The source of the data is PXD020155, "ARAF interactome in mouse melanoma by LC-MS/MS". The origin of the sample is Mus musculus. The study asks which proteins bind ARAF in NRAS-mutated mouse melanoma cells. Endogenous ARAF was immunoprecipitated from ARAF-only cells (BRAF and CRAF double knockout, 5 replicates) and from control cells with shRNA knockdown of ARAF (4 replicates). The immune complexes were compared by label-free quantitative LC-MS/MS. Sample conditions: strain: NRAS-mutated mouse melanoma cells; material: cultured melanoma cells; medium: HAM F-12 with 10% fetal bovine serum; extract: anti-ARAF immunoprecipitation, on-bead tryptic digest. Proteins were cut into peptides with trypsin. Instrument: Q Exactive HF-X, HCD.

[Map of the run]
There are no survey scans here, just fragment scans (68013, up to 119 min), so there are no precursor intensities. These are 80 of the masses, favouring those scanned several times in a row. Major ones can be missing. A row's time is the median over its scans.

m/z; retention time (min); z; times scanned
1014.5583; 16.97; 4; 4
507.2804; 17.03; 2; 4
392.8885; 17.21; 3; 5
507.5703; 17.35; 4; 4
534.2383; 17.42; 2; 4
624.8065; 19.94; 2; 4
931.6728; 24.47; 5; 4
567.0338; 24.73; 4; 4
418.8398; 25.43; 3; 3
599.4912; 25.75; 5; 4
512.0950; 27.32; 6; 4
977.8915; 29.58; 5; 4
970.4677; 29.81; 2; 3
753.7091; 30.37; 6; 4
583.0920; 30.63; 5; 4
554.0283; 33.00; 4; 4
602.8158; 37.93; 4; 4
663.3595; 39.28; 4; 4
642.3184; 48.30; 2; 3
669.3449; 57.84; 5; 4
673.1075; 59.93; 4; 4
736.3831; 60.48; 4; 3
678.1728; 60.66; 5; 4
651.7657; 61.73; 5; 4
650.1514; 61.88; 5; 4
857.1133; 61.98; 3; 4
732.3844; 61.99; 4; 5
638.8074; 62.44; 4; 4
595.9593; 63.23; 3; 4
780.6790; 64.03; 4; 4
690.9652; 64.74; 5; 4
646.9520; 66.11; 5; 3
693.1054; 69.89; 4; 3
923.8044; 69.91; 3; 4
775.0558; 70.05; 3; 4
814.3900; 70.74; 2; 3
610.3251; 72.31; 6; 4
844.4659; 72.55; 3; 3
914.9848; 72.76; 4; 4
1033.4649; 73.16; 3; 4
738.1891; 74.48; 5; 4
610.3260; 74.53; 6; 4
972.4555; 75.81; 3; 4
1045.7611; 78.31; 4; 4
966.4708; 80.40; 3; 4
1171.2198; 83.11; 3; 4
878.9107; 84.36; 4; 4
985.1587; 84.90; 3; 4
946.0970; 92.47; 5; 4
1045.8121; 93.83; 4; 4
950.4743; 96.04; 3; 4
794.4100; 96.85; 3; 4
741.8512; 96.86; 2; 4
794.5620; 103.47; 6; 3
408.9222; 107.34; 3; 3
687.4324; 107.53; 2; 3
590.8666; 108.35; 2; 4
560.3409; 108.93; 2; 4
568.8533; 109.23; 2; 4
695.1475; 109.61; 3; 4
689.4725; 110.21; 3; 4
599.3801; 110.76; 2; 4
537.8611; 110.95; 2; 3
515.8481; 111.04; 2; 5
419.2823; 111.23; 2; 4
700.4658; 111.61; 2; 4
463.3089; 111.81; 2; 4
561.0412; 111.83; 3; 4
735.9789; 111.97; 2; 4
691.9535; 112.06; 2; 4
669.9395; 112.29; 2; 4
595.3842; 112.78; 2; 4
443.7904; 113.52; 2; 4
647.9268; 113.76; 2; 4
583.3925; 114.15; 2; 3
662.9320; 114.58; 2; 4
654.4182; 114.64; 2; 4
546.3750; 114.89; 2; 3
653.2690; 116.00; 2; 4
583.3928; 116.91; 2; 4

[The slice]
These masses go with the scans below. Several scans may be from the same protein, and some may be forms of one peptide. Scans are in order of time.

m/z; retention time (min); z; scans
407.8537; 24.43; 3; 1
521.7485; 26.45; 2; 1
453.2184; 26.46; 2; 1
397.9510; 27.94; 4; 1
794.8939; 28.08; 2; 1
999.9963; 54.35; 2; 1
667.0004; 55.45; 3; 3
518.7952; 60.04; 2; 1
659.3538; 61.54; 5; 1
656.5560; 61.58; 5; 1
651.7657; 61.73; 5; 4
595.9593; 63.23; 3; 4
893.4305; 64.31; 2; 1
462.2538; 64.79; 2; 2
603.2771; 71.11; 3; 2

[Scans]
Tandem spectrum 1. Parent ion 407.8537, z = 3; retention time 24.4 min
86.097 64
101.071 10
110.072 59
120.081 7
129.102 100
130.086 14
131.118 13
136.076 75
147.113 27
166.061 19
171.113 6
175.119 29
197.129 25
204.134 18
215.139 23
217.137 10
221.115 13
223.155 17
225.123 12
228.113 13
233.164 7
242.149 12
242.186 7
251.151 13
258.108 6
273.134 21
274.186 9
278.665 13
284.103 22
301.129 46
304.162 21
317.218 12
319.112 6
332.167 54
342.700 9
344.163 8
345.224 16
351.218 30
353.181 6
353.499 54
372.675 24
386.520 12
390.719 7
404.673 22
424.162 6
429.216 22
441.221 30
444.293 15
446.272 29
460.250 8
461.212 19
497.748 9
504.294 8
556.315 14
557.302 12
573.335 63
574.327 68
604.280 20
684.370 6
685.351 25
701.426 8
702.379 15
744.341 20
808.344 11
Interpretation: YHLGM[Oxidation]YHER (0.99)
From: 2-oxoglutarate dehydrogenase-like, mitochondrial (Ogdhl, B2RXT3)
Peak annotations:
86.097 64 imm(L/I)
101.071 10 none
110.072 59 imm(H)
120.081 7 none
129.102 100 none
130.086 14 none
131.118 13 none
136.076 75 imm(Y)
147.113 27 none
166.061 19 none
171.113 6 none
175.119 29 y1
197.129 25 none
204.134 18 none
215.139 23 none
217.137 10 none
221.115 13 y3(2+)
223.155 17 none
225.123 12 none
228.113 13 none
233.164 7 none
242.149 12 none
242.186 7 none
251.151 13 none
258.108 6 none
273.134 21 a2
274.186 9 none
278.665 13 none
284.103 22 none
301.129 46 b2
304.162 21 y2
317.218 12 none
319.112 6 none
332.167 54 none
342.700 9 none
344.163 8 none
345.224 16 none
351.218 30 none
353.181 6 none
353.499 54 y8(3+)
372.675 24 y6-CH4SO(2+)
386.520 12 p-CH4SO(3+)
390.719 7 none
404.673 22 y6(2+)
424.162 6 none
429.216 22 y7-CH4SO(2+)
441.221 30 y3
444.293 15 none
446.272 29 none
460.250 8 none
461.212 19 y7(2+)
497.748 9 none
504.294 8 none
556.315 14 none
557.302 12 none
573.335 63 none
574.327 68 none
604.280 20 y4
684.370 6 none
685.351 25 none
701.426 8 none
702.379 15 none
744.341 20 y6-CH4SO
808.344 11 y6

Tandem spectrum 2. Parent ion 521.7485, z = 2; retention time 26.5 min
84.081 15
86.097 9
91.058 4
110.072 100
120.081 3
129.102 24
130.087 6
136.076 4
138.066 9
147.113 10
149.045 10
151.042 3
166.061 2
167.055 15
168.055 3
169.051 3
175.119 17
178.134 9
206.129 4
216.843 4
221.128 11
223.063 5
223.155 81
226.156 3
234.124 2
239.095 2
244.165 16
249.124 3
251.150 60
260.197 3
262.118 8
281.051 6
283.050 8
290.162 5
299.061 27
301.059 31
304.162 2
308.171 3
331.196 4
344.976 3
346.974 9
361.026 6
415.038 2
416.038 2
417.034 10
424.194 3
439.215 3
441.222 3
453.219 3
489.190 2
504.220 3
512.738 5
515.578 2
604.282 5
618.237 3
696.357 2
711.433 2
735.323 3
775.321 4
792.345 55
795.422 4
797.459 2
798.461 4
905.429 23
Against scan 1, the neutral mass is about 179.06 Da lighter. Shared peaks include scan 1's y1, y2, y3 and y4.
Interpretation: HLGMYHER (0.99)
From: 2-oxoglutarate dehydrogenase-like, mitochondrial (Ogdhl, B2RXT3)
Peak annotations:
84.081 15 none
86.097 9 imm(L/I)
91.058 4 none
110.072 100 imm(H)
120.081 3 none
129.102 24 none
130.087 6 none
136.076 4 imm(Y)
138.066 9 none
147.113 10 none
149.045 10 none
151.042 3 none
166.061 2 none
167.055 15 none
168.055 3 none
169.051 3 none
175.119 17 y1
178.134 9 none
206.129 4 none
216.843 4 none
221.128 11 none
223.063 5 none
223.155 81 a2
226.156 3 none
234.124 2 none
239.095 2 none
244.165 16 none
249.124 3 none
251.150 60 b2
260.197 3 none
262.118 8 none
281.051 6 none
283.050 8 none
290.162 5 b3-H2O
299.061 27 none
301.059 31 none
304.162 2 y2
308.171 3 b3
331.196 4 none
344.976 3 none
346.974 9 none
361.026 6 none
415.038 2 none
416.038 2 none
417.034 10 none
424.194 3 y3-NH3
439.215 3 b4
441.222 3 y3
453.219 3 y7(2+)
489.190 2 internal-GMYH
504.220 3 none
512.738 5 p-H2O(2+)
515.578 2 none
604.282 5 y4
618.237 3 none
696.357 2 none
711.433 2 none
735.323 3 y5
775.321 4 y6-NH3
792.345 55 y6
795.422 4 none
797.459 2 none
798.461 4 none
905.429 23 y7

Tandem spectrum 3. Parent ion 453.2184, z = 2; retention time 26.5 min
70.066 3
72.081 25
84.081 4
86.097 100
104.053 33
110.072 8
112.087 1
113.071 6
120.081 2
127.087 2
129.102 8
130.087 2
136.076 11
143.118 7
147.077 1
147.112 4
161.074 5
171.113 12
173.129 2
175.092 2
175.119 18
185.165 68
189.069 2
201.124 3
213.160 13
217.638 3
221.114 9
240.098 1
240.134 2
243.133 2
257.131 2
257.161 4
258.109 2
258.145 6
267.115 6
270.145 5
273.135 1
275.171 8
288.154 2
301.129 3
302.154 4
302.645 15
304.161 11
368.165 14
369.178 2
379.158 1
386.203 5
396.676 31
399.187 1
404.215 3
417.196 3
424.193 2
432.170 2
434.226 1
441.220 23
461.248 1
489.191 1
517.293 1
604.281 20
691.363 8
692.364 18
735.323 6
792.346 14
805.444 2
Against scan 2, this peptide measures about 137.06 Da lighter. The peaks in common include scan 2's y1, y2, y3, y4, y5 and y6. Moved by the same mass: scan 2's b3 to 171.113 (b2 here), b4 to 302.154 (b3 here).
Interpretation: LGMYHER (0.99)
From: 2-oxoglutarate dehydrogenase-like, mitochondrial (Ogdhl, B2RXT3)
Peak annotations:
70.066 3 none
72.081 25 none
84.081 4 none
86.097 100 imm(L/I)
104.053 33 imm(M)
110.072 8 imm(H)
112.087 1 imm(R-NH3)
113.071 6 none
120.081 2 none
127.087 2 none
129.102 8 none
130.087 2 none
136.076 11 imm(Y)
143.118 7 a2
147.077 1 none
147.112 4 none
161.074 5 internal-GM-CO
171.113 12 b2
173.129 2 none
175.092 2 none
175.119 18 y1
185.165 68 none
189.069 2 internal-GM
201.124 3 none
213.160 13 none
217.638 3 none
221.114 9 none
240.098 1 none
240.134 2 none
243.133 2 none
257.131 2 none
257.161 4 none
258.109 2 none
258.145 6 none
267.115 6 none
270.145 5 none
273.135 1 internal-YH-CO
275.171 8 none
288.154 2 none
301.129 3 internal-YH
302.154 4 b3
302.645 15 y4(2+)
304.161 11 y2
368.165 14 y5(2+)
369.178 2 none
379.158 1 none
386.203 5 none
396.676 31 y6(2+)
399.187 1 none
404.215 3 none
417.196 3 none
424.193 2 y3-NH3
432.170 2 internal-MYH
434.226 1 none
441.220 23 y3
461.248 1 none
489.191 1 internal-GMYH
517.293 1 none
604.281 20 y4
691.363 8 none
692.364 18 none
735.323 6 y5
792.346 14 y6
805.444 2 none

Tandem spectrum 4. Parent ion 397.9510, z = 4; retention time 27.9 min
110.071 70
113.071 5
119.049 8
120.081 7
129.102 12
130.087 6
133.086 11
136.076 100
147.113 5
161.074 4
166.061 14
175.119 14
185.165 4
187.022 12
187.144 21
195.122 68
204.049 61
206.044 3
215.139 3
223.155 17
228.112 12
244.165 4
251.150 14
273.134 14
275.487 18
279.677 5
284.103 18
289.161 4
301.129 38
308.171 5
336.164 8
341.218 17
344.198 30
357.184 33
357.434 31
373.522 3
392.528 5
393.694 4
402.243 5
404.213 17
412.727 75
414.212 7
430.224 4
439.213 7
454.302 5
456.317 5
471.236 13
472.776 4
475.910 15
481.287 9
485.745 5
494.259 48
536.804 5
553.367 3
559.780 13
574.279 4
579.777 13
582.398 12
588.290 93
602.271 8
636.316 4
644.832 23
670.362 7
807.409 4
Against scan 1, the neutral mass is about 367.24 Da heavier. Recurring here: scan 1's b2 and y1. Shifted by that mass, divided by the ion's charge: that scan's y6(2+) to 588.290 (y9(2+) here), y7(2+) to 644.832 (y10(2+) here), y8(3+) to 475.910 (y11(3+) here).
Interpretation: YHLGMYHERINR (0.99)
From: 2-oxoglutarate dehydrogenase-like, mitochondrial (Ogdhl, B2RXT3)
Peak annotations:
110.071 70 imm(H)
113.071 5 none
119.049 8 none
120.081 7 none
129.102 12 none
130.087 6 none
133.086 11 none
136.076 100 imm(Y)
147.113 5 none
161.074 4 none
166.061 14 none
175.119 14 y1
185.165 4 none
187.022 12 none
187.144 21 none
195.122 68 none
204.049 61 none
206.044 3 none
215.139 3 none
223.155 17 internal-HL-CO
228.112 12 none
244.165 4 none
251.150 14 internal-HL
273.134 14 a2
275.487 18 y6(3+)
279.677 5 y4(2+)
284.103 18 none
289.161 4 y2
301.129 38 b2
308.171 5 internal-HLG
336.164 8 none
341.218 17 none
344.198 30 y5(2+)
357.184 33 y11(4+)
357.434 31 y11(4+)+i
373.522 3 y8(3+)
392.528 5 y9(3+)
393.694 4 p-NH3(4+)
402.243 5 y3
404.213 17 y6-NH3(2+)
412.727 75 y6(2+)
414.212 7 b3
430.224 4 y10(3+)
439.213 7 internal-HLGM
454.302 5 none
456.317 5 none
471.236 13 b4
472.776 4 none
475.910 15 y11(3+)
481.287 9 none
485.745 5 y7-NH3(2+)
494.259 48 y7(2+)
536.804 5 none
553.367 3 none
559.780 13 y8(2+)
574.279 4 a5
579.777 13 y9-NH3(2+)
582.398 12 none
588.290 93 y9(2+)
602.271 8 b5
636.316 4 y10-NH3(2+)
644.832 23 y10(2+)
670.362 7 y5-NH3
807.409 4 none
Probably co-isolated: TLKLPPK (2+), giving y1 147.113, b2 215.139, y2 244.165, y3 341.218, y4 454.302, b4 456.317, b5 553.367, y5 582.398

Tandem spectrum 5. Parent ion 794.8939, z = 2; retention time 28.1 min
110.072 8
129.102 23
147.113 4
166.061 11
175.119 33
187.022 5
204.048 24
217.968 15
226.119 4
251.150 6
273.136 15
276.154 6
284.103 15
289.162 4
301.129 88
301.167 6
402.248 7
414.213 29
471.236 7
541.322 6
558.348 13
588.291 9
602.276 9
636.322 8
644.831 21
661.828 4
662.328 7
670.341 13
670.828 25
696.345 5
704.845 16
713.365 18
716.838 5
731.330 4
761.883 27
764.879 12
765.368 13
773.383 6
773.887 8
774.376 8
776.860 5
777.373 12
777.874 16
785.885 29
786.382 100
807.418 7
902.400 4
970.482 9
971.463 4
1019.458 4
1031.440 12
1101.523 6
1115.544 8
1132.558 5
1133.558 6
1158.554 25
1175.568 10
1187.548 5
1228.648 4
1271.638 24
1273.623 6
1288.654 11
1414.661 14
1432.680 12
The same neutral mass as scan 4, at another charge and at about the same time. Recurring here: scan 4's b3, b4, b5, y1, y2, y3, y9(2+) and y10(2+).
Interpretation: YHLGMYHERINR (0.99)
From: 2-oxoglutarate dehydrogenase-like, mitochondrial (Ogdhl, B2RXT3)
Peak annotations:
110.072 8 imm(H)
129.102 23 none
147.113 4 none
166.061 11 none
175.119 33 y1
187.022 5 none
204.048 24 none
217.968 15 none
226.119 4 none
251.150 6 internal-HL
273.136 15 a2
276.154 6 none
284.103 15 none
289.162 4 y2
301.129 88 b2
301.167 6 none
402.248 7 y3
414.213 29 b3
471.236 7 b4
541.322 6 y4-NH3
558.348 13 y4
588.291 9 y9(2+)
602.276 9 b5
636.322 8 y10-NH3(2+)
644.831 21 y10(2+)
661.828 4 none
662.328 7 none
670.341 13 none
670.828 25 none
696.345 5 none
704.845 16 y11-NH3(2+)
713.365 18 y11(2+)
716.838 5 none
731.330 4 none
761.883 27 none
764.879 12 none
765.368 13 none
773.383 6 none
773.887 8 none
774.376 8 none
776.860 5 none
777.373 12 none
777.874 16 none
785.885 29 p-H2O(2+)
786.382 100 p-NH3(2+)
807.418 7 y6-NH3
902.400 4 b7
970.482 9 y7-NH3
971.463 4 none
1019.458 4 none
1031.440 12 b8
1101.523 6 y8-NH3
1115.544 8 none
1132.558 5 none
1133.558 6 none
1158.554 25 y9-NH3
1175.568 10 y9
1187.548 5 b9
1228.648 4 none
1271.638 24 y10-NH3
1273.623 6 none
1288.654 11 y10
1414.661 14 b11
1432.680 12 none

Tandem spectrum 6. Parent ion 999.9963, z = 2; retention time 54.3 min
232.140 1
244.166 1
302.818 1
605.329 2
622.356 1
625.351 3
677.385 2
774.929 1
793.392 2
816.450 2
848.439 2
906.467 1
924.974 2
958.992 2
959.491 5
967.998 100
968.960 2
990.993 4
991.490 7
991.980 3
Interpretation: SSEM[Oxidation]GIENVILGMPHRGR (0.90)
From: 2-oxoglutarate dehydrogenase-like, mitochondrial (Ogdhl, B2RXT3)
Peak annotations:
232.140 1 y2
244.166 1 none
302.818 1 none
605.329 2 y5-NH3
622.356 1 y5
625.351 3 y11(2+)
677.385 2 none
774.929 1 y14(2+)
793.392 2 y7-NH3
816.450 2 none
848.439 2 y15(2+)
906.467 1 y8-NH3
924.974 2 none
958.992 2 none
959.491 5 none
967.998 100 p-CH4SO(2+)
968.960 2 none
990.993 4 p-H2O(2+)
991.490 7 p-NH3(2+)
991.980 3 none

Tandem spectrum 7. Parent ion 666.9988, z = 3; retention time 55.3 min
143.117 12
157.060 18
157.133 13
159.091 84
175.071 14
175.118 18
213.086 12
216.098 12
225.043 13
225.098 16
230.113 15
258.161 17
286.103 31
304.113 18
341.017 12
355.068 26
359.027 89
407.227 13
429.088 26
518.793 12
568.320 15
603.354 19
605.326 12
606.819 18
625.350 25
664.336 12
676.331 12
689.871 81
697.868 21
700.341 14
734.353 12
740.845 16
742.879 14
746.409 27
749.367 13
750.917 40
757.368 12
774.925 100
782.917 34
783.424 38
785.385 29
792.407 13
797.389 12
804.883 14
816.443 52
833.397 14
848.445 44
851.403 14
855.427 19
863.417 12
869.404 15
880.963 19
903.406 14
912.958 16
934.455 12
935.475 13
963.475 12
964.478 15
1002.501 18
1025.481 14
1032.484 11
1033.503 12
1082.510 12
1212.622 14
The same neutral mass as scan 6, at another charge. Recurring here: that scan's y11(2+), y14(2+) and y15(2+).
Interpretation: SSEM[Oxidation]GIENVILGMPHRGR (0.99)
From: 2-oxoglutarate dehydrogenase-like, mitochondrial (Ogdhl, B2RXT3)
Peak annotations:
143.117 12 none
157.060 18 b2-H2O
157.133 13 none
159.091 84 none
175.071 14 b2
175.118 18 y1
213.086 12 none
216.098 12 none
225.043 13 none
225.098 16 none
230.113 15 none
258.161 17 none
286.103 31 b3-H2O
304.113 18 b3
341.017 12 none
355.068 26 none
359.027 89 none
407.227 13 none
429.088 26 none
518.793 12 y9(2+)
568.320 15 none
603.354 19 none
605.326 12 y5-NH3
606.819 18 none
625.350 25 y11(2+)
664.336 12 none
676.331 12 none
689.871 81 y12(2+)
697.868 21 none
700.341 14 none
734.353 12 none
740.845 16 none
742.879 14 none
746.409 27 y13(2+)
749.367 13 none
750.917 40 none
757.368 12 none
774.925 100 y14(2+)
782.917 34 none
783.424 38 none
785.385 29 none
792.407 13 none
797.389 12 none
804.883 14 none
816.443 52 y15-CH4SO(2+)
833.397 14 none
848.445 44 y15(2+)
851.403 14 none
855.427 19 none
863.417 12 none
869.404 15 none
880.963 19 none
903.406 14 none
912.958 16 none
934.455 12 none
935.475 13 none
963.475 12 none
964.478 15 none
1002.501 18 none
1025.481 14 none
1032.484 11 none
1033.503 12 none
1082.510 12 none
1212.622 14 none

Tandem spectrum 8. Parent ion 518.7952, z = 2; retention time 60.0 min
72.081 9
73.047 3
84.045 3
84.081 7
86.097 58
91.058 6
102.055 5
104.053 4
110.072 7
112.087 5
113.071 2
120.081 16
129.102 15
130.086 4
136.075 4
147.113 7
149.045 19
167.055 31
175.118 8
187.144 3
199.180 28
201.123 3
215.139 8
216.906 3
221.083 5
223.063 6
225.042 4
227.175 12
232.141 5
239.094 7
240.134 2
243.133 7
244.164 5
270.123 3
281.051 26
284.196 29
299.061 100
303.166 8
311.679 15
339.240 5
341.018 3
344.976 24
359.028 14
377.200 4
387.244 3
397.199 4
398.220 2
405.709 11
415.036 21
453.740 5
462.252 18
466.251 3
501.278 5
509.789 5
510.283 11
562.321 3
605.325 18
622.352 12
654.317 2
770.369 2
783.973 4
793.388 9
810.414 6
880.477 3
Interpretation: ILGMPHRGR (0.90); else IIGMPHRGR (0.05)
From: 2-oxoglutarate dehydrogenase-like, mitochondrial (Ogdhl, B2RXT3)
Peak annotations for the leading candidate:
72.081 9 none
73.047 3 none
84.045 3 none
84.081 7 none
86.097 58 imm(L/I)
91.058 6 none
102.055 5 none
104.053 4 imm(M)
110.072 7 imm(H)
112.087 5 imm(R-NH3)
113.071 2 none
120.081 16 none
129.102 15 none
130.086 4 none
136.075 4 none
147.113 7 none
149.045 19 none
167.055 31 none
175.118 8 y1
187.144 3 none
199.180 28 a2
201.123 3 none
215.139 8 none
216.906 3 none
221.083 5 none
223.063 6 none
225.042 4 none
227.175 12 b2
232.141 5 y2
239.094 7 none
240.134 2 none
243.133 7 none
244.164 5 none
270.123 3 none
281.051 26 none
284.196 29 b3
299.061 100 none
303.166 8 y5-NH3(2+)
311.679 15 y5(2+)
339.240 5 none
341.018 3 none
344.976 24 none
359.028 14 none
377.200 4 y6(2+)
387.244 3 none
397.199 4 y7-NH3(2+)
398.220 2 none
405.709 11 y7(2+)
415.036 21 none
453.740 5 y8-NH3(2+)
462.252 18 y8(2+)
466.251 3 none
501.278 5 none
509.789 5 p-H2O(2+)
510.283 11 p-NH3(2+)
562.321 3 none
605.325 18 y5-NH3
622.352 12 y5
654.317 2 none
770.369 2 none
783.973 4 none
793.388 9 y7-NH3
810.414 6 y7
880.477 3 none

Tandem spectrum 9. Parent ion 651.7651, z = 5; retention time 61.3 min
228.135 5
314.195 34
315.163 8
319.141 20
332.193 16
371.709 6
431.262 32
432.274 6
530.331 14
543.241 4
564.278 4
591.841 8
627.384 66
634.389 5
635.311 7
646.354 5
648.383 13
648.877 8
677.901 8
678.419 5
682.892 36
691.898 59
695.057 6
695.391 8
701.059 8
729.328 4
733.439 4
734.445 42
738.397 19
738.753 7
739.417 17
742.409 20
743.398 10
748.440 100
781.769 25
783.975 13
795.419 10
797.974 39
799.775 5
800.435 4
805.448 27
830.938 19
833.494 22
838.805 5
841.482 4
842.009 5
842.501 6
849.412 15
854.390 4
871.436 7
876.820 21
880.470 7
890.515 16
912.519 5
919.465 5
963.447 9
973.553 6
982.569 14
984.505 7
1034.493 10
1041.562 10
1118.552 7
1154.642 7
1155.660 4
Interpretation: INRVTNRNITLSLVANPSHLEAVDPVVQGK (0.99)
From: 2-oxoglutarate dehydrogenase-like, mitochondrial (Ogdhl, B2RXT3)
Peak annotations:
228.135 5 b2
314.195 34 y6(2+)
315.163 8 y3-NH3
319.141 20 none
332.193 16 y3
371.709 6 y7(2+)
431.262 32 y4
432.274 6 none
530.331 14 y5
543.241 4 none
564.278 4 internal-PSHLE
591.841 8 b10(2+)
627.384 66 y6
634.389 5 none
635.311 7 none
646.354 5 y12(2+)
648.383 13 b11(2+)
648.877 8 none
677.901 8 none
678.419 5 none
682.892 36 b12-H2O(2+)
691.898 59 b12(2+)
695.057 6 none
695.391 8 none
701.059 8 b19(3+)
729.328 4 none
733.439 4 none
734.445 42 none
738.397 19 y14(2+)
738.753 7 b20(3+)
739.417 17 none
742.409 20 y7
743.398 10 none
748.440 100 b13(2+)
781.769 25 b21(3+)
783.975 13 none
795.419 10 y15(2+)
797.974 39 b14(2+)
799.775 5 none
800.435 4 none
805.448 27 b22(3+)
830.938 19 y16(2+)
833.494 22 b15(2+)
838.805 5 none
841.482 4 y8
842.009 5 none
842.501 6 none
849.412 15 none
854.390 4 none
871.436 7 none
876.820 21 b24(3+)
880.470 7 y17(2+)
890.515 16 b16(2+)
912.519 5 y9
919.465 5 none
963.447 9 none
973.553 6 b18-H2O(2+)
982.569 14 none
984.505 7 none
1034.493 10 none
1041.562 10 y10
1118.552 7 none
1154.642 7 y11
1155.660 4 none

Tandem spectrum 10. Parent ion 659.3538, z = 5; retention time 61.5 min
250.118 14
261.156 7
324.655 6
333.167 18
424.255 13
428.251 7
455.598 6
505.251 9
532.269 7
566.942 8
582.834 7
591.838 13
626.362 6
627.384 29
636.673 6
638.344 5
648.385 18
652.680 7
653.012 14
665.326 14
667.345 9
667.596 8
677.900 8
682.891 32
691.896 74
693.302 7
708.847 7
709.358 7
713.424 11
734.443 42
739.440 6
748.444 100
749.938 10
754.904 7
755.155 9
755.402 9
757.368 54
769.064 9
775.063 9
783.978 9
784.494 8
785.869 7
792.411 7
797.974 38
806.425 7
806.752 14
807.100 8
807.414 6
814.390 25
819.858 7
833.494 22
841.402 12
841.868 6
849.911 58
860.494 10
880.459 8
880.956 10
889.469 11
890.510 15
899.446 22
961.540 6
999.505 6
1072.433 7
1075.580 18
Interpretation: INRVTNRNITLSLVANPSHLEAVDPVVQGK + a calcium ion in place of two protons (+37.947 Da) (site open) (0.40)
From: 2-oxoglutarate dehydrogenase-like, mitochondrial (Ogdhl, B2RXT3), if the peptide is right
Peak annotations:
250.118 14 none
261.156 7 none
324.655 6 none
333.167 18 none
424.255 13 internal-PVVQ
428.251 7 none
455.598 6 none
505.251 9 y14(3+)
532.269 7 none
566.942 8 y16(3+)
582.834 7 b10-H2O(2+)
591.838 13 b10(2+)
626.362 6 b17(3+)
627.384 29 y6
636.673 6 none
638.344 5 none
648.385 18 b11(2+)
652.680 7 none
653.012 14 none
665.326 14 y12(2+)
667.345 9 none
667.596 8 none
677.900 8 none
682.891 32 b12-H2O(2+)
691.896 74 b12(2+)
693.302 7 none
708.847 7 y13(2+)
709.358 7 none
713.424 11 none
734.443 42 none
739.440 6 b13-H2O(2+)
748.444 100 b13(2+)
749.938 10 none
754.904 7 none
755.155 9 none
755.402 9 none
757.368 54 y14(2+)
769.064 9 none
775.063 9 none
783.978 9 none
784.494 8 none
785.869 7 none
792.411 7 none
797.974 38 b14(2+)
806.425 7 none
806.752 14 none
807.100 8 none
807.414 6 none
814.390 25 y15(2+)
819.858 7 none
833.494 22 b15(2+)
841.402 12 y16-NH3(2+)
841.868 6 none
849.911 58 y16(2+)
860.494 10 none
880.459 8 none
880.956 10 none
889.469 11 b24(3+)
890.510 15 b16(2+)
899.446 22 y17(2+)
961.540 6 none
999.505 6 y19(2+)
1072.433 7 none
1075.580 18 none

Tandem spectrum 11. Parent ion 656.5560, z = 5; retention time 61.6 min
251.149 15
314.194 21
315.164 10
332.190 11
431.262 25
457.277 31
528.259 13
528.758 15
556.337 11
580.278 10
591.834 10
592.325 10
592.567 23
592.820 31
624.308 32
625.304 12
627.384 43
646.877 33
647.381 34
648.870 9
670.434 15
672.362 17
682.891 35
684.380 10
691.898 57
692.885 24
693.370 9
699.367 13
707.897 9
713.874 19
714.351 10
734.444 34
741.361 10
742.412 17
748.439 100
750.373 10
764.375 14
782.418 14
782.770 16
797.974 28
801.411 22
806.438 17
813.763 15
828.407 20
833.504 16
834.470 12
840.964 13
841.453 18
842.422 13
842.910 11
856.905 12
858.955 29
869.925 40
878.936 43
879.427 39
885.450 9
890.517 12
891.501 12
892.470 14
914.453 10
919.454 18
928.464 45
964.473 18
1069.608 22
Interpretation: INRVTNRNITLSLVANPSHLEAVDPVVQGK with an aluminium ion in place of three protons (+23.958 Da); the site is not settled (0.40)
From: 2-oxoglutarate dehydrogenase-like, mitochondrial (Ogdhl, B2RXT3), if the peptide is right
Peak annotations:
251.149 15 none
314.194 21 y6(2+)
315.164 10 y3-NH3
332.190 11 y3
431.262 25 y4
457.277 31 none
528.259 13 none
528.758 15 none
556.337 11 none
580.278 10 none
591.834 10 b10(2+)
592.325 10 none
592.567 23 none
592.820 31 none
624.308 32 none
625.304 12 none
627.384 43 y6
646.877 33 none
647.381 34 none
648.870 9 none
670.434 15 none
672.362 17 none
682.891 35 b12-H2O(2+)
684.380 10 none
691.898 57 b12(2+)
692.885 24 none
693.370 9 none
699.367 13 none
707.897 9 none
713.874 19 none
714.351 10 none
734.444 34 none
741.361 10 y14-H2O(2+)
742.412 17 y7
748.439 100 b13(2+)
750.373 10 y14(2+)
764.375 14 none
782.418 14 none
782.770 16 none
797.974 28 b14(2+)
801.411 22 none
806.438 17 none
813.763 15 none
828.407 20 none
833.504 16 b15(2+)
834.470 12 none
840.964 13 none
841.453 18 none
842.422 13 none
842.910 11 y16(2+)
856.905 12 none
858.955 29 none
869.925 40 none
878.936 43 none
879.427 39 none
885.450 9 none
890.517 12 b16(2+)
891.501 12 none
892.470 14 none
914.453 10 none
919.454 18 none
928.464 45 none
964.473 18 none
1069.608 22 none

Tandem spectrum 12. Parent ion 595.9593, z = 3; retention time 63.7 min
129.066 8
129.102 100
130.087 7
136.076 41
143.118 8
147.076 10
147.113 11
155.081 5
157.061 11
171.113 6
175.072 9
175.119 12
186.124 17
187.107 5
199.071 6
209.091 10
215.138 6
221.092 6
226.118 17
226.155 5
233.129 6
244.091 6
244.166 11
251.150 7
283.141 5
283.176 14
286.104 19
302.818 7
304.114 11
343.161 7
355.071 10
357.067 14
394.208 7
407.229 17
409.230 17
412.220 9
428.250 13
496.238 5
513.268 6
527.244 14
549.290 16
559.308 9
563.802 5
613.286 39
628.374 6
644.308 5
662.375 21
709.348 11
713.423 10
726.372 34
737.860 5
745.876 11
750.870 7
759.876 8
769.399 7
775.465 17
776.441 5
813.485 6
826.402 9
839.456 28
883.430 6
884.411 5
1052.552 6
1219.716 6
Relative to scan 7, this peptide measures about 213.12 Da lighter. Recurring here: scan 7's b2, b3 and y1.
Interpretation: SSEMGIENVILGM[Oxidation]PHR (0.99)
From: 2-oxoglutarate dehydrogenase-like, mitochondrial (Ogdhl, B2RXT3)
Peak annotations:
129.066 8 none
129.102 100 none
130.087 7 none
136.076 41 none
143.118 8 none
147.076 10 a2
147.113 11 none
155.081 5 none
157.061 11 b2-H2O
171.113 6 none
175.072 9 b2
175.119 12 y1
186.124 17 none
187.107 5 none
199.071 6 none
209.091 10 none
215.138 6 none
221.092 6 none
226.118 17 none
226.155 5 none
233.129 6 none
244.091 6 none
244.166 11 none
251.150 7 none
283.141 5 none
283.176 14 none
286.104 19 b3-H2O
302.818 7 none
304.114 11 b3
343.161 7 internal-ENV
355.071 10 none
357.067 14 none
394.208 7 none
407.229 17 none
409.230 17 y3
412.220 9 none
428.250 13 none
496.238 5 none
513.268 6 none
527.244 14 none
549.290 16 y5-CH4SO
559.308 9 none
563.802 5 none
613.286 39 y5
628.374 6 none
644.308 5 none
662.375 21 y6-CH4SO
709.348 11 y6-NH3
713.423 10 none
726.372 34 y6
737.860 5 none
745.876 11 none
750.870 7 none
759.876 8 none
769.399 7 none
775.465 17 none
776.441 5 none
813.485 6 none
826.402 9 none
839.456 28 y7
883.430 6 none
884.411 5 none
1052.552 6 none
1219.716 6 none

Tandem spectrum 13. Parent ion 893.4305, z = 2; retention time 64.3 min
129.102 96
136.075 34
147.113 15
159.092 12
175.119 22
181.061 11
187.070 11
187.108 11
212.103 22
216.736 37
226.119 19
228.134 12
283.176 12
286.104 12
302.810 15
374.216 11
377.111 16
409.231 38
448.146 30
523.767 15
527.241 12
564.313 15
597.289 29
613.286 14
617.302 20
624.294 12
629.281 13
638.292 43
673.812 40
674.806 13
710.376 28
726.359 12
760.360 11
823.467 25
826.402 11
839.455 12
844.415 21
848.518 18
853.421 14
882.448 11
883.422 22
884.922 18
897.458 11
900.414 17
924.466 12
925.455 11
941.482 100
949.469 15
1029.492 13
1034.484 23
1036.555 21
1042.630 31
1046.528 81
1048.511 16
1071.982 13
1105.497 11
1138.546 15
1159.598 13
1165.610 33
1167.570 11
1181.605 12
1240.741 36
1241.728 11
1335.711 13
Interpretation: SSEM[Oxidation]GIENVILGMPHR (0.90)
From: 2-oxoglutarate dehydrogenase-like, mitochondrial (Ogdhl, B2RXT3)
Peak annotations:
129.102 96 none
136.075 34 none
147.113 15 none
159.092 12 none
175.119 22 y1
181.061 11 none
187.070 11 none
187.108 11 none
212.103 22 none
216.736 37 none
226.119 19 none
228.134 12 none
283.176 12 none
286.104 12 b3-H2O
302.810 15 none
374.216 11 none
377.111 16 none
409.231 38 y3
448.146 30 none
523.767 15 none
527.241 12 none
564.313 15 none
597.289 29 y5
613.286 14 none
617.302 20 none
624.294 12 none
629.281 13 none
638.292 43 none
673.812 40 none
674.806 13 none
710.376 28 y6
726.359 12 none
760.360 11 none
823.467 25 y7
826.402 11 none
839.455 12 none
844.415 21 none
848.518 18 none
853.421 14 none
882.448 11 none
883.422 22 none
884.922 18 p-NH3(2+)
897.458 11 none
900.414 17 none
924.466 12 none
925.455 11 none
941.482 100 none
949.469 15 none
1029.492 13 none
1034.484 23 none
1036.555 21 y9
1042.630 31 none
1046.528 81 none
1048.511 16 none
1071.982 13 none
1105.497 11 none
1138.546 15 none
1159.598 13 none
1165.610 33 y10
1167.570 11 none
1181.605 12 none
1240.741 36 none
1241.728 11 none
1335.711 13 y12

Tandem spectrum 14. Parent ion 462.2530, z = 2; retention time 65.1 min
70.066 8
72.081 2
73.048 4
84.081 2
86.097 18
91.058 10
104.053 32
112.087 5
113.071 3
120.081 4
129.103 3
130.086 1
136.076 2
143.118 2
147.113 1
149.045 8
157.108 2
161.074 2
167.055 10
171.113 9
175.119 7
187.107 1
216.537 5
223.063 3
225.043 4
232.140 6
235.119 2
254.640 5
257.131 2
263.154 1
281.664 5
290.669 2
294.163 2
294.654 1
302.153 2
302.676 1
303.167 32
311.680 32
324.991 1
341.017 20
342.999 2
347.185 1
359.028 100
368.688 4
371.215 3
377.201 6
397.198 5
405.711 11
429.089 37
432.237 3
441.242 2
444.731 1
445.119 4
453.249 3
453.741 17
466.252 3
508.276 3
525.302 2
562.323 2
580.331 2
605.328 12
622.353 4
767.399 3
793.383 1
Compared with scan 8, the neutral mass is about 113.08 Da lighter. Recurring here: scan 8's y1, y2, y5, y5(2+), y6(2+) and y7(2+). Shifted by that mass: that scan's b3 to 171.113 (b2 here).
Interpretation: LGMPHRGR (0.90); else IGMPHRGR (0.05)
From: 2-oxoglutarate dehydrogenase-like, mitochondrial (Ogdhl, B2RXT3)
Peak annotations for the leading candidate:
70.066 8 imm(P)
72.081 2 none
73.048 4 none
84.081 2 none
86.097 18 imm(L/I)
91.058 10 none
104.053 32 imm(M)
112.087 5 imm(R-NH3)
113.071 3 none
120.081 4 none
129.103 3 none
130.086 1 none
136.076 2 none
143.118 2 a2
147.113 1 none
149.045 8 none
157.108 2 y1-H2O
161.074 2 none
167.055 10 none
171.113 9 b2
175.119 7 y1
187.107 1 none
216.537 5 none
223.063 3 none
225.043 4 none
232.140 6 y2
235.119 2 internal-PH
254.640 5 y4-NH3(2+)
257.131 2 none
263.154 1 y4(2+)
281.664 5 none
290.669 2 none
294.163 2 none
294.654 1 none
302.153 2 b3
302.676 1 none
303.167 32 y5-NH3(2+)
311.680 32 y5(2+)
324.991 1 none
341.017 20 none
342.999 2 none
347.185 1 none
359.028 100 none
368.688 4 y6-NH3(2+)
371.215 3 y3-NH3
377.201 6 y6(2+)
397.198 5 y7-NH3(2+)
405.711 11 y7(2+)
429.089 37 none
432.237 3 none
441.242 2 none
444.731 1 none
445.119 4 none
453.249 3 p-H2O(2+)
453.741 17 p-NH3(2+)
466.252 3 none
508.276 3 y4-NH3
525.302 2 y4
562.323 2 none
580.331 2 none
605.328 12 y5-NH3
622.353 4 y5
767.399 3 none
793.383 1 y7-NH3

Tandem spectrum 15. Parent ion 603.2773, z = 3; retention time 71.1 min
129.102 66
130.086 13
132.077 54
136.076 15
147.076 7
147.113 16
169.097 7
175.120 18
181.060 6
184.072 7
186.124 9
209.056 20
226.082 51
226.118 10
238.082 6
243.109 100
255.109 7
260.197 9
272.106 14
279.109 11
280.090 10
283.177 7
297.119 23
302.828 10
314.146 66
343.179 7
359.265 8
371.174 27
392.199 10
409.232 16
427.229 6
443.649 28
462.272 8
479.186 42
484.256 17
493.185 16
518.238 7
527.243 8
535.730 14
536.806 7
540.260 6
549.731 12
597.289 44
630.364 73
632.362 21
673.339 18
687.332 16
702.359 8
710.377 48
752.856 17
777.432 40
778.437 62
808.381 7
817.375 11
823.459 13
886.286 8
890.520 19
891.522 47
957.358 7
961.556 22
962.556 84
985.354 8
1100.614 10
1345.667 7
Relative to scan 13, the neutral mass is about 21.96 Da heavier. Recurring here: scan 13's y1, y3, y5, y6 and y7.
Interpretation: SSEMGIENVILGMPHR with a calcium ion in place of two protons (+37.947 Da); the site is not settled (0.90)
From: 2-oxoglutarate dehydrogenase-like, mitochondrial (Ogdhl, B2RXT3)
Peak annotations:
129.102 66 none
130.086 13 none
132.077 54 none
136.076 15 none
147.076 7 a2
147.113 16 none
169.097 7 none
175.120 18 y1
181.060 6 none
184.072 7 none
186.124 9 none
209.056 20 none
226.082 51 none
226.118 10 none
238.082 6 none
243.109 100 none
255.109 7 none
260.197 9 none
272.106 14 none
279.109 11 none
280.090 10 none
283.177 7 none
297.119 23 none
302.828 10 none
314.146 66 none
343.179 7 none
359.265 8 none
371.174 27 none
392.199 10 y3-NH3
409.232 16 y3
427.229 6 none
443.649 28 none
462.272 8 none
479.186 42 none
484.256 17 none
493.185 16 none
518.238 7 none
527.243 8 none
535.730 14 none
536.806 7 none
540.260 6 y4
549.731 12 none
597.289 44 y5
630.364 73 none
632.362 21 none
673.339 18 none
687.332 16 y12(2+)
702.359 8 none
710.377 48 y6
752.856 17 y13(2+)
777.432 40 none
778.437 62 none
808.381 7 y14-H2O(2+)
817.375 11 y14(2+)
823.459 13 y7
886.286 8 b8
890.520 19 none
891.522 47 none
957.358 7 a9
961.556 22 none
962.556 84 none
985.354 8 b9
1100.614 10 none
1345.667 7 none

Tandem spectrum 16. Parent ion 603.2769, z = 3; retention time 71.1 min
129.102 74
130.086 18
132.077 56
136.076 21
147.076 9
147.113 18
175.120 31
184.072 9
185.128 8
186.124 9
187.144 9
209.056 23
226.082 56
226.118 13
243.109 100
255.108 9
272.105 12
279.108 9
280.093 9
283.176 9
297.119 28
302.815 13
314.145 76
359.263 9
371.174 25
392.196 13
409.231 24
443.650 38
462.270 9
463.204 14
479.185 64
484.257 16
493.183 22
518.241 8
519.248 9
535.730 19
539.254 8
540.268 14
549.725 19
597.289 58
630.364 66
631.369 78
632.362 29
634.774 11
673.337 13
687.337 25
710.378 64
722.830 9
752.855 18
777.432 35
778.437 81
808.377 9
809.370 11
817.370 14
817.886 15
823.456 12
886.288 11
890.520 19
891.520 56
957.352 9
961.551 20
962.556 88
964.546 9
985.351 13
The same precursor as scan 15 and at about the same time. Recurring here: scan 15's y1, y3, y4, y5, y6, y7, y12(2+) and y13(2+).
Interpretation: SSEMGIENVILGMPHR with a calcium ion in place of two protons (+37.947 Da) (unlocalised) (0.90)
From: 2-oxoglutarate dehydrogenase-like, mitochondrial (Ogdhl, B2RXT3)
Peak annotations:
129.102 74 none
130.086 18 none
132.077 56 none
136.076 21 none
147.076 9 a2
147.113 18 none
175.120 31 y1
184.072 9 none
185.128 8 none
186.124 9 none
187.144 9 none
209.056 23 none
226.082 56 none
226.118 13 none
243.109 100 none
255.108 9 none
272.105 12 none
279.108 9 none
280.093 9 none
283.176 9 none
297.119 28 none
302.815 13 none
314.145 76 none
359.263 9 none
371.174 25 none
392.196 13 y3-NH3
409.231 24 y3
443.650 38 none
462.270 9 none
463.204 14 none
479.185 64 none
484.257 16 none
493.183 22 none
518.241 8 none
519.248 9 none
535.730 19 none
539.254 8 none
540.268 14 y4
549.725 19 none
597.289 58 y5
630.364 66 none
631.369 78 none
632.362 29 none
634.774 11 none
673.337 13 none
687.337 25 y12(2+)
710.378 64 y6
722.830 9 none
752.855 18 y13(2+)
777.432 35 none
778.437 81 none
808.377 9 y14-H2O(2+)
809.370 11 none
817.370 14 b15(2+)
817.886 15 none
823.456 12 y7
886.288 11 b8
890.520 19 none
891.520 56 none
957.352 9 none
961.551 20 none
962.556 88 none
964.546 9 none
985.351 13 b9

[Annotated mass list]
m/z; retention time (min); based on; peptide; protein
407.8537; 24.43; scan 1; YHLGM[Oxidation]YHER; Ogdhl
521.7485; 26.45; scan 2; HLGMYHER; Ogdhl
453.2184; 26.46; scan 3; LGMYHER; Ogdhl
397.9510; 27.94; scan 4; YHLGMYHERINR; Ogdhl
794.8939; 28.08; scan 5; YHLGMYHERINR; Ogdhl
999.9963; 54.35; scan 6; SSEM[Oxidation]GIENVILGMPHRGR; Ogdhl
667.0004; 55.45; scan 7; SSEM[Oxidation]GIENVILGMPHRGR; Ogdhl
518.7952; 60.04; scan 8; ILGMPHRGR; Ogdhl
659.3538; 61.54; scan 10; INRVTNRNITLSLVANPSHLEAVDPVVQGK with a calcium ion in place of two protons (+37.947 Da) (unlocalised) (only a guess); Ogdhl, if the peptide is right
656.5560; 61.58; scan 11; INRVTNRNITLSLVANPSHLEAVDPVVQGK + an aluminium ion in place of three protons (+23.958 Da) (site open) (only a guess); Ogdhl, if the peptide is right
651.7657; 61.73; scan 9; INRVTNRNITLSLVANPSHLEAVDPVVQGK; Ogdhl
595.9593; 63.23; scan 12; SSEMGIENVILGM[Oxidation]PHR; Ogdhl
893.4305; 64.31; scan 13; SSEM[Oxidation]GIENVILGMPHR; Ogdhl
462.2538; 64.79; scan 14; LGMPHRGR; Ogdhl
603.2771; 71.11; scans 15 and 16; SSEMGIENVILGMPHR with a calcium ion in place of two protons (+37.947 Da); the site is not settled; Ogdhl

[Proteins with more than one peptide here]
- Scans 1, 2, 3, 4, 5, 6, 7, 8, 9, 12, 13, 14, 15 and 16: 9 peptides of 2-oxoglutarate dehydrogenase-like, mitochondrial (Ogdhl, B2RXT3). These scans cover residues 284-301 and 336-374 of its 1010 residues. Scans 10 and 11 may belong here too.